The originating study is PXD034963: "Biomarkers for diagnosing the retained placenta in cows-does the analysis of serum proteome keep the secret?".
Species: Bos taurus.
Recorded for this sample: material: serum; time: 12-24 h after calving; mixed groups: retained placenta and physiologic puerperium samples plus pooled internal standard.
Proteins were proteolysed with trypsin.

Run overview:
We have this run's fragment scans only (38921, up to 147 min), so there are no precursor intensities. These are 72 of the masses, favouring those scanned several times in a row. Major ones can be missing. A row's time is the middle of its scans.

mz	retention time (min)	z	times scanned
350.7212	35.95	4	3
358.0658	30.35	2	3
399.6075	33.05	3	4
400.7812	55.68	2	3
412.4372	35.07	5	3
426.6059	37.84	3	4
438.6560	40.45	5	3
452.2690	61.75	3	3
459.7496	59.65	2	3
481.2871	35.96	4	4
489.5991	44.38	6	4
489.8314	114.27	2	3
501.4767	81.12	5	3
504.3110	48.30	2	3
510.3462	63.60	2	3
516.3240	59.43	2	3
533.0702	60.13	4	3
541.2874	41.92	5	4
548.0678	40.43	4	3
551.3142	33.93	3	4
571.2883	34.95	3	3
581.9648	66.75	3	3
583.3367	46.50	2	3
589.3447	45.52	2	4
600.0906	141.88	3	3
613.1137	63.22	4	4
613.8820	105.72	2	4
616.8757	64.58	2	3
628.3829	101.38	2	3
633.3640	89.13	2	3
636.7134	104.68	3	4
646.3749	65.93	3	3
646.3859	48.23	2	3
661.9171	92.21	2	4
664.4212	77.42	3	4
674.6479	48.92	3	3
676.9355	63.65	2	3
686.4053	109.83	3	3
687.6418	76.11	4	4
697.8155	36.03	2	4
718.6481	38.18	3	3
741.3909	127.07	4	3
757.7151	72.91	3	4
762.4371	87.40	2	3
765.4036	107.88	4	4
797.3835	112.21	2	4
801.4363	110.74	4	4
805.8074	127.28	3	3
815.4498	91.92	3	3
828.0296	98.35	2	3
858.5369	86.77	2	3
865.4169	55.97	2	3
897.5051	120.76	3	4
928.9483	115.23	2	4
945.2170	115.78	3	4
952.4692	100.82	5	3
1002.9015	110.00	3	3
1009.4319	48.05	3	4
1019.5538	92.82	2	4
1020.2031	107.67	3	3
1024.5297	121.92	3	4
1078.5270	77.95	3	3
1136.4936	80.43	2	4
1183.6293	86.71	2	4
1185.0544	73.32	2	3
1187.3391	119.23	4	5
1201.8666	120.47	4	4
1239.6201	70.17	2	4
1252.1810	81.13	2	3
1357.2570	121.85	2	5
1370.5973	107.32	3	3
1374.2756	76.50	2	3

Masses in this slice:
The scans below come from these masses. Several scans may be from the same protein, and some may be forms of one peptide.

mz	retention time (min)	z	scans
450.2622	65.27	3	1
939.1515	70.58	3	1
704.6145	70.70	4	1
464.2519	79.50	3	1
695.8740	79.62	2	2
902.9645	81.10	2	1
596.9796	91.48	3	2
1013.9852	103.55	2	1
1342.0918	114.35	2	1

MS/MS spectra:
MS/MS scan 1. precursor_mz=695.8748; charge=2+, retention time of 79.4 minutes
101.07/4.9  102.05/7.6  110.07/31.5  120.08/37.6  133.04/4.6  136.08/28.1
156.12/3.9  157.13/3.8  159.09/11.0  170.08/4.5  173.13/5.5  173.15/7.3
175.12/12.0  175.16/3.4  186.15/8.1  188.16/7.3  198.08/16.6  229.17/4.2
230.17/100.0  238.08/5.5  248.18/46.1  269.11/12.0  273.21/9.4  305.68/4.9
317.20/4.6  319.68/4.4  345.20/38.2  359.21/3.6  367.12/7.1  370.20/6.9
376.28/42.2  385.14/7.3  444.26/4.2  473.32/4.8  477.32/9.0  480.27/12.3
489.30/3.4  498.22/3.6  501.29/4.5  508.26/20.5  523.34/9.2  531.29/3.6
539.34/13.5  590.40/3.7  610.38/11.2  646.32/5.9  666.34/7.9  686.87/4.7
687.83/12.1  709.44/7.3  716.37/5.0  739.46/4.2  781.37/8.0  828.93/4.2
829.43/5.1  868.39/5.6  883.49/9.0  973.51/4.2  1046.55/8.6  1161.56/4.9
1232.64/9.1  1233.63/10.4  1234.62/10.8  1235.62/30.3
Match: (tmt)-DYWSSFK(tmt) (high)
Protein: Apolipoprotein C-III (APOC3, P19035)
Ion assignments: 376.28 -> y(1) | 523.34 -> y(2) | 610.38 -> y(3) | 883.49 -> y(5) | 1046.55 -> y(6) | 345.20 -> b(1) | 508.26 -> b(2) | 781.37 -> b(4) | 317.20 -> a(1) | 480.27 -> a(2) | 666.34 -> a(3) | 686.87 -> precursor-18(2+) | 120.08 -> F immonium | 136.08 -> Y immonium | 159.09 -> W immonium | 230.17 -> intact tag

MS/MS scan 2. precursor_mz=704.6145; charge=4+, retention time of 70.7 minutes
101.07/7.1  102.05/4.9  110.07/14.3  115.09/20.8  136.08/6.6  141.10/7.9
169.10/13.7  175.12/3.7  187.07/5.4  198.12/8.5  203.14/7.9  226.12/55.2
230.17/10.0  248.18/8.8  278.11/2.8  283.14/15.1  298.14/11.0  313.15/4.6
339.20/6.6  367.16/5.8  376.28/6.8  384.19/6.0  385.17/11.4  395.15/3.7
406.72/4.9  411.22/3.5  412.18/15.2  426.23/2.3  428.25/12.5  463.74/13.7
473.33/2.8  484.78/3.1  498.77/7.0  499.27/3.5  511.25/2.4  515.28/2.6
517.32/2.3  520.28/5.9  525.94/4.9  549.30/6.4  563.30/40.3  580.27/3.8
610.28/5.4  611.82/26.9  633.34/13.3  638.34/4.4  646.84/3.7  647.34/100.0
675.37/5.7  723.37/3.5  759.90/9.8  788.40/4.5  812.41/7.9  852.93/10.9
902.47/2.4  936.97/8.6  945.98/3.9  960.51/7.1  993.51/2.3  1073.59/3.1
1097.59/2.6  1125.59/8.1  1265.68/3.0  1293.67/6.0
Match: (tmt)-GRPQEAGAEPAPQGEVSLPAESPQLA (very high)
Protein: Isoform LMW of Kininogen-2 (KNG2, P01045-2) (or a close relative)
Ion assignments: 203.14 -> y(2) | 428.25 -> y(4) | 515.28 -> y(5) | 812.41 -> y(8) | 498.77 -> b(8)(2+) | 1125.59 -> b(9) | 563.30 -> b(9)(2+) | 611.82 -> b(10)(2+) | 1293.67 -> b(11) | 647.34 -> b(11)(2+) | 759.90 -> b(13)(2+) | 788.40 -> b(14)(2+) | 852.93 -> b(15)(2+) | 902.47 -> b(16)(2+) | 945.98 -> b(17)(2+) | 411.22 -> y(4)-17 | 426.23 -> b(6)-17(2+) | 638.34 -> b(11)-18(2+) | 936.97 -> b(17)-18(2+) | 993.51 -> b(18)-18(2+) | 1097.59 -> a(9) | 1265.68 -> a(11) | 141.10 -> int. PA-28 | 169.10 -> int. PA | 187.07 -> int. GE | 198.12 -> int. PQ-28 | 226.12 -> int. PQ | 283.14 -> int. PQG | 298.14 -> int. AEP | 313.15 -> int. SPQ | 339.20 -> int. PQL | 385.17 -> int. PAES | 412.18 -> int. PQGE | 511.25 -> int. PQGEV | 580.27 -> int. PAPQGE | 610.28 -> int. PAESPQ | 101.07 -> Q immonium | 102.05 -> E immonium | 230.17 -> intact tag

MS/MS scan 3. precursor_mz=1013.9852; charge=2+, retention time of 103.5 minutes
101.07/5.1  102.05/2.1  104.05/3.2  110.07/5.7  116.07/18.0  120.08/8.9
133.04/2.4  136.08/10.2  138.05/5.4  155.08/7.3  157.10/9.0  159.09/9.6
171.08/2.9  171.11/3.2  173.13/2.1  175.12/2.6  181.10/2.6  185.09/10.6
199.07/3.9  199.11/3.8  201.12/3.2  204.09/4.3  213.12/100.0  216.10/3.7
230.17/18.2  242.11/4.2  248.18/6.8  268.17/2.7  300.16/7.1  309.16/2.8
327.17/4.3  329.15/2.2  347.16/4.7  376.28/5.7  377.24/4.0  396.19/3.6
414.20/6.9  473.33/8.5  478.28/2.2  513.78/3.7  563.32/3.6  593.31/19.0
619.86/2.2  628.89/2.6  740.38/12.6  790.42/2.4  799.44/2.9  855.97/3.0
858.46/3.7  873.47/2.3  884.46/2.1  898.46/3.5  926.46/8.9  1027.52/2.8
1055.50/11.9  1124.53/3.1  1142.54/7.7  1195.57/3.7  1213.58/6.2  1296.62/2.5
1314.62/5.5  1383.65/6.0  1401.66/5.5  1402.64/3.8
Match: (tmt)-FTDFWESATSPTQSPP (very high)
Protein: Apolipoprotein C-III (APOC3, P19035)
Ion assignments: 116.07 -> y(1) | 213.12 -> y(2) | 300.16 -> y(3) | 377.24 -> b(1) | 478.28 -> b(2) | 593.31 -> b(3) | 740.38 -> b(4) | 926.46 -> b(5) | 1055.50 -> b(6) | 1142.54 -> b(7) | 1213.58 -> b(8) | 1314.62 -> b(9) | 1401.66 -> b(10) | 1124.53 -> b(7)-18 | 1195.57 -> b(8)-18 | 1296.62 -> b(9)-18 | 1383.65 -> b(10)-18 | 157.10 -> int. SP-28 | 171.11 -> int. PT-28 | 181.10 -> int. PT-18 | 185.09 -> int. SP | 199.11 -> int. PT | 216.10 -> int. QS | 309.16 -> int. PTQ-18 | 327.17 -> int. PTQ | 347.16 -> int. SATS | 414.20 -> int. SPTQ | 101.07 -> Q immonium | 102.05 -> E immonium | 120.08 -> F immonium | 159.09 -> W immonium | 230.17 -> intact tag

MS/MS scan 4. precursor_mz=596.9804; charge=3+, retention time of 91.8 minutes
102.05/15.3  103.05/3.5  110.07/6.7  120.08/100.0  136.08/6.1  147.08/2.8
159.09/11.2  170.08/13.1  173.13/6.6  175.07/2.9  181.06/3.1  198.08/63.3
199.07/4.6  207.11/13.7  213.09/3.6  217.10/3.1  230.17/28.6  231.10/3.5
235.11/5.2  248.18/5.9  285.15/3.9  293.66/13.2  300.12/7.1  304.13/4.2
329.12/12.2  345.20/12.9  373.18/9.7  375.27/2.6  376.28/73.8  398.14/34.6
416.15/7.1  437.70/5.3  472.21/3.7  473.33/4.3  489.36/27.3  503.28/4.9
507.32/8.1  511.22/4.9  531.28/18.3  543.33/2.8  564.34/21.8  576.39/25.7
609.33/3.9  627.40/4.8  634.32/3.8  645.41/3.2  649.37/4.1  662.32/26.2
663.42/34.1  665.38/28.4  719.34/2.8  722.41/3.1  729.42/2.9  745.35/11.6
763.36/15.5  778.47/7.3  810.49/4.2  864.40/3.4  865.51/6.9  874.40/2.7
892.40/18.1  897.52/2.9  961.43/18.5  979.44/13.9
Match: (tmt)-DWMTESFSSLK(tmt) (very high)
Protein: Apolipoprotein C-III (APOC3, P19035)
Ion assignments: 376.28 -> y(1) | 489.36 -> y(2) | 576.39 -> y(3) | 663.42 -> y(4) | 810.49 -> y(5) | 897.52 -> y(6) | 345.20 -> b(1) | 531.28 -> b(2) | 662.32 -> b(3) | 763.36 -> b(4) | 892.40 -> b(5) | 979.44 -> b(6) | 645.41 -> y(4)-18 | 745.35 -> b(4)-18 | 874.40 -> b(5)-18 | 961.43 -> b(6)-18 | 503.28 -> a(2) | 634.32 -> a(3) | 147.08 -> int. SS-28 | 175.07 -> int. SS | 207.11 -> int. SF-28 | 213.09 -> int. TE-18 | 217.10 -> int. SF-18 | 231.10 -> int. TE | 235.11 -> int. SF | 102.05 -> E immonium | 120.08 -> F immonium | 159.09 -> W immonium | 230.17 -> intact tag

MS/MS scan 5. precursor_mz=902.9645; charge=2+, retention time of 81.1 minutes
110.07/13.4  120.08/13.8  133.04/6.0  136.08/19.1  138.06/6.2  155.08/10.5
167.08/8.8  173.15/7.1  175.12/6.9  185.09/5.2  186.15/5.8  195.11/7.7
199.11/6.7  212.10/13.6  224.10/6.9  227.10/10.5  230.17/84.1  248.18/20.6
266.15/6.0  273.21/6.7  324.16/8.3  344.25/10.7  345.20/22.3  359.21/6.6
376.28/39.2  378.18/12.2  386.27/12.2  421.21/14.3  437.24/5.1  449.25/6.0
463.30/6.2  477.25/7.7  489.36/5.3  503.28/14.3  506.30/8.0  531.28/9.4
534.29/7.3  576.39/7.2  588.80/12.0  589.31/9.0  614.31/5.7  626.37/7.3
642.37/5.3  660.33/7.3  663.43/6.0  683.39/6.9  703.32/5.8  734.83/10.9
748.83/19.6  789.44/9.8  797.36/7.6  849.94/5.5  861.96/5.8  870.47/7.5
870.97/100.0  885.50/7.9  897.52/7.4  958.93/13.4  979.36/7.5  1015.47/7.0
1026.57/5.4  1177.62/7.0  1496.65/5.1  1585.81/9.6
Compared with scan 4, this peptide measures about 16.00 Da heavier. Recurring here: scan 4's b(1), b(2), y(1), y(2), y(3), y(4) and y(6).
Match: (tmt)-DWM(ox)TESFSSLK(tmt) (very high)
Protein: Apolipoprotein C-III (APOC3, P19035)
Ion assignments: 376.28 -> y(1) | 489.36 -> y(2) | 576.39 -> y(3) | 663.43 -> y(4) | 897.52 -> y(6) | 1026.57 -> y(7) | 345.20 -> b(1) | 531.28 -> b(2) | 503.28 -> a(2) | 870.97 -> precursor-64(2+) | 120.08 -> F immonium | 230.17 -> intact tag

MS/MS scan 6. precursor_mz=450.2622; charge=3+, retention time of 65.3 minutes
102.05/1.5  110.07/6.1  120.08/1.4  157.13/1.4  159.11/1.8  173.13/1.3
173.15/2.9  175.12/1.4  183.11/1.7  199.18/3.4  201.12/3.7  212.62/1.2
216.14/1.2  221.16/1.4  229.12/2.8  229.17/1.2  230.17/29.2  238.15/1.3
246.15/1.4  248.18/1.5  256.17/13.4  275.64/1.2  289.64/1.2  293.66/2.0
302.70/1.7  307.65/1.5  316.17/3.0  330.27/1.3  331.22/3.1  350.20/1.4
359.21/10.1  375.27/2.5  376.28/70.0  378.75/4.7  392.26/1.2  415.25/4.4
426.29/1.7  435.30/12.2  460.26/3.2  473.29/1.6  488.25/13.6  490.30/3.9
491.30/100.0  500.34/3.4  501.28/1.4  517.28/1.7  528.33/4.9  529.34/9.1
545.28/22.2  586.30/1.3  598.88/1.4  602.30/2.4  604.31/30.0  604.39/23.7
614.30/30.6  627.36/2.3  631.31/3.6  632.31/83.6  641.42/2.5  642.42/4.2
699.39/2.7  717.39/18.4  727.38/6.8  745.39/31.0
Match: (tmt)-EEGSLLDK(tmt) (very high)
Protein: Apolipoprotein C-III (APOC3, P19035)
Ion assignments: 376.28 -> y(1) | 491.30 -> y(2) | 246.15 -> y(2)(2+) | 604.39 -> y(3) | 302.70 -> y(3)(2+) | 359.21 -> b(1) | 488.25 -> b(2) | 545.28 -> b(3) | 632.31 -> b(4) | 745.39 -> b(5) | 473.29 -> y(2)-18 | 614.30 -> b(4)-18 | 727.38 -> b(5)-18 | 331.22 -> a(1) | 460.26 -> a(2) | 517.28 -> a(3) | 604.31 -> a(4) | 717.39 -> a(5) | 173.13 -> int. SL-28 | 183.11 -> int. SL-18 | 201.12 -> int. SL | 229.12 -> int. LD | 102.05 -> E immonium | 230.17 -> intact tag

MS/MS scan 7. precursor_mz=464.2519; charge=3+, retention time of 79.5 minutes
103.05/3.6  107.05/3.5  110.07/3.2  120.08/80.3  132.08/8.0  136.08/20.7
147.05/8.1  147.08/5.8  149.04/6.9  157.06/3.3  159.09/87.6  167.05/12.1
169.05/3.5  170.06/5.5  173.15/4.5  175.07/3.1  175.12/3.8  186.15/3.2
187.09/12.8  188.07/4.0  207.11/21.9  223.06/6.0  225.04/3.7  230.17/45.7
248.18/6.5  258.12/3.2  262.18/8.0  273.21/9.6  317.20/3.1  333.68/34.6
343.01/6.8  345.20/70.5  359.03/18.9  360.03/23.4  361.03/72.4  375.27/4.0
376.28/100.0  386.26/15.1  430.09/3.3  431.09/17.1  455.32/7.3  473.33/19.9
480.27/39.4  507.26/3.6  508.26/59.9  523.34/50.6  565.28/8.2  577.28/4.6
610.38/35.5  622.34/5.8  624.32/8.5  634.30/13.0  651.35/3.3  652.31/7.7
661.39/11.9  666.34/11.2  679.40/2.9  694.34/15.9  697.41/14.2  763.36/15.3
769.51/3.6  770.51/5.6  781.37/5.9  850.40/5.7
The same neutral mass as scan 1, in a different charge state and at about the same time. Recurring here: that scan's b(1), b(2), b(4), y(1), y(2) and y(3).
Match: (tmt)-DYWSSFK(tmt) (very high)
Protein: Apolipoprotein C-III (APOC3, P19035)
Ion assignments: 376.28 -> y(1) | 523.34 -> y(2) | 262.18 -> y(2)(2+) | 610.38 -> y(3) | 697.41 -> y(4) | 345.20 -> b(1) | 508.26 -> b(2) | 694.34 -> b(3) | 781.37 -> b(4) | 679.40 -> y(4)-18 | 763.36 -> b(4)-18 | 850.40 -> b(5)-18 | 317.20 -> a(1) | 480.27 -> a(2) | 666.34 -> a(3) | 147.08 -> int. SS-28 | 157.06 -> int. SS-18 | 175.07 -> int. SS | 120.08 -> F immonium | 136.08 -> Y immonium | 159.09 -> W immonium | 230.17 -> intact tag

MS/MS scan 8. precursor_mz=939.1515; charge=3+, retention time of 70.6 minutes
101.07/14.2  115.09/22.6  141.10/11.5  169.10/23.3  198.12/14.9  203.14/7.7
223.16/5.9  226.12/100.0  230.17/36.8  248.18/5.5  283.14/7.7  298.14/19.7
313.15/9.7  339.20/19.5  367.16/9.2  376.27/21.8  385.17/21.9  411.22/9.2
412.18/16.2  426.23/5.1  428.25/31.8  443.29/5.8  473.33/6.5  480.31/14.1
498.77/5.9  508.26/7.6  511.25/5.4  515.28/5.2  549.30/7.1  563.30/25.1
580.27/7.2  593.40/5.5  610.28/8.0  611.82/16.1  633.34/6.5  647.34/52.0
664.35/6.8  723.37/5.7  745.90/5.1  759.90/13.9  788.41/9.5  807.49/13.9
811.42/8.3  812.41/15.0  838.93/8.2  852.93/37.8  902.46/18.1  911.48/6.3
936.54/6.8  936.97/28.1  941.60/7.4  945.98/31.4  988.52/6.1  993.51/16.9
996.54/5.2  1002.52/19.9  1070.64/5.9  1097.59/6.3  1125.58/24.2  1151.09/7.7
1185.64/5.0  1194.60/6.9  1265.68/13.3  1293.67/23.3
Same neutral mass as scan 2, at another charge and at about the same time. Recurring here: scan 2's b(14)(2+), b(15)(2+), b(16)(2+), b(17)(2+), y(2), y(4), y(5) and y(8).
Match: (tmt)-GRPQEAGAEPAPQGEVSLPAESPQLA (very high)
Protein: Isoform LMW of Kininogen-2 (KNG2, P01045-2) (or a close relative)
Ion assignments: 203.14 -> y(2) | 428.25 -> y(4) | 515.28 -> y(5) | 812.41 -> y(8) | 443.29 -> b(2) | 996.54 -> b(8) | 498.77 -> b(8)(2+) | 1125.58 -> b(9) | 563.30 -> b(9)(2+) | 611.82 -> b(10)(2+) | 1293.67 -> b(11) | 647.34 -> b(11)(2+) | 759.90 -> b(13)(2+) | 788.41 -> b(14)(2+) | 852.93 -> b(15)(2+) | 902.46 -> b(16)(2+) | 945.98 -> b(17)(2+) | 1002.52 -> b(18)(2+) | 1151.09 -> b(21)(2+) | 1194.60 -> b(22)(2+) | 411.22 -> y(4)-17 | 426.23 -> b(6)-17(2+) | 936.97 -> b(17)-18(2+) | 993.51 -> b(18)-18(2+) | 1097.59 -> a(9) | 1265.68 -> a(11) | 141.10 -> int. PA-28 | 169.10 -> int. PA | 198.12 -> int. PQ-28 | 226.12 -> int. PQ | 283.14 -> int. PQG | 298.14 -> int. AEP | 313.15 -> int. SPQ | 339.20 -> int. PQL | 385.17 -> int. PAES | 412.18 -> int. PQGE | 511.25 -> int. PQGEV | 580.27 -> int. PAPQGE | 610.28 -> int. PAESPQ | 101.07 -> Q immonium | 230.17 -> intact tag

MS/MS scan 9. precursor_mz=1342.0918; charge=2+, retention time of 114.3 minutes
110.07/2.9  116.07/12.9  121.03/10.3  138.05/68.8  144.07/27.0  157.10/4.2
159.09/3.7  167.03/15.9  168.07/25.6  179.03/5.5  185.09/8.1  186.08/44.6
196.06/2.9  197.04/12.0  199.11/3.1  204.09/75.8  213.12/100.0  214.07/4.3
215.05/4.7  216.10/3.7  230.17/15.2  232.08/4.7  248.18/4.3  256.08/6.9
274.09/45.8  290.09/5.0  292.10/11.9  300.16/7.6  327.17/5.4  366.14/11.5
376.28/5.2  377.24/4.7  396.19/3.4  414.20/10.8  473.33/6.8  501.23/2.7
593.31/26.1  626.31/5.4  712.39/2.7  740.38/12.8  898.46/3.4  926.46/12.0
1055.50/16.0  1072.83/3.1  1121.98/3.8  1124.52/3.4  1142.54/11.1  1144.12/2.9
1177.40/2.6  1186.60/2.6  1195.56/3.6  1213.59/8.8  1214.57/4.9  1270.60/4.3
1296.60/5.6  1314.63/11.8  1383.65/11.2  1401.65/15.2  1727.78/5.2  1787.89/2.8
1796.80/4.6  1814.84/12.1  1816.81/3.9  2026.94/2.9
Match: (tmt)-FTDFWESATSPTQSPP plus O-linked sugar of composition HexNAc1Hex1NeuAc1 (+656.228 Da), site not determined (high)
Protein: Apolipoprotein C-III (APOC3, P19035)
Ion assignments: 116.07 -> y(1) | 213.12 -> y(2) | 300.16 -> y(3) | 626.31 -> y(6) | 377.24 -> b(1) | 593.31 -> b(3) | 740.38 -> b(4) | 926.46 -> b(5) | 1055.50 -> b(6) | 1142.54 -> b(7) | 1213.59 -> b(8) | 1314.63 -> b(9) | 1401.65 -> b(10) | 1814.84 -> b(14) | 1124.52 -> b(7)-18 | 1195.56 -> b(8)-18 | 1383.65 -> b(10)-18 | 712.39 -> a(4) | 138.05 -> HexNAc fragment | 144.07 -> HexNAc fragment | 168.07 -> HexNAc-2H2O | 186.08 -> HexNAc-H2O | 204.09 -> HexNAc | 274.09 -> NeuAc-H2O | 292.10 -> NeuAc | 366.14 -> HexHexNAc | 2026.94 -> Y0 | 157.10 -> int. SP-28 | 185.09 -> int. SP | 199.11 -> int. PT | 216.10 -> int. QS | 327.17 -> int. PTQ | 414.20 -> int. SPTQ | 159.09 -> W immonium | 230.17 -> intact tag

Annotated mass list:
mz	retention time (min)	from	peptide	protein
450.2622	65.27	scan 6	(tmt)-EEGSLLDK(tmt)	APOC3
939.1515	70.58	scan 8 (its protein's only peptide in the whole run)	(tmt)-GRPQEAGAEPAPQGEVSLPAESPQLA	KNG2 (or a close relative) (rests on one peptide)
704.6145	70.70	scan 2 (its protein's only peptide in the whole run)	(tmt)-GRPQEAGAEPAPQGEVSLPAESPQLA	KNG2 (or a close relative) (rests on one peptide)
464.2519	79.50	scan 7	(tmt)-DYWSSFK(tmt)	APOC3
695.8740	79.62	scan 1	(tmt)-DYWSSFK(tmt)	APOC3
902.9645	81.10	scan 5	(tmt)-DWM(ox)TESFSSLK(tmt)	APOC3
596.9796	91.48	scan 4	(tmt)-DWMTESFSSLK(tmt)	APOC3
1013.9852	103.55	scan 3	(tmt)-FTDFWESATSPTQSPP	APOC3
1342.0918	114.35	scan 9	(tmt)-FTDFWESATSPTQSPP with O-linked sugar of composition HexNAc1Hex1NeuAc1 (+656.228 Da); the site is not settled	APOC3

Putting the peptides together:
- Scans 1, 3, 4, 5, 6, 7 and 9: 4 peptides of Apolipoprotein C-III (APOC3, P19035). These scans cover residues 24-31, 61-78 and 81-96 of its 96 residues.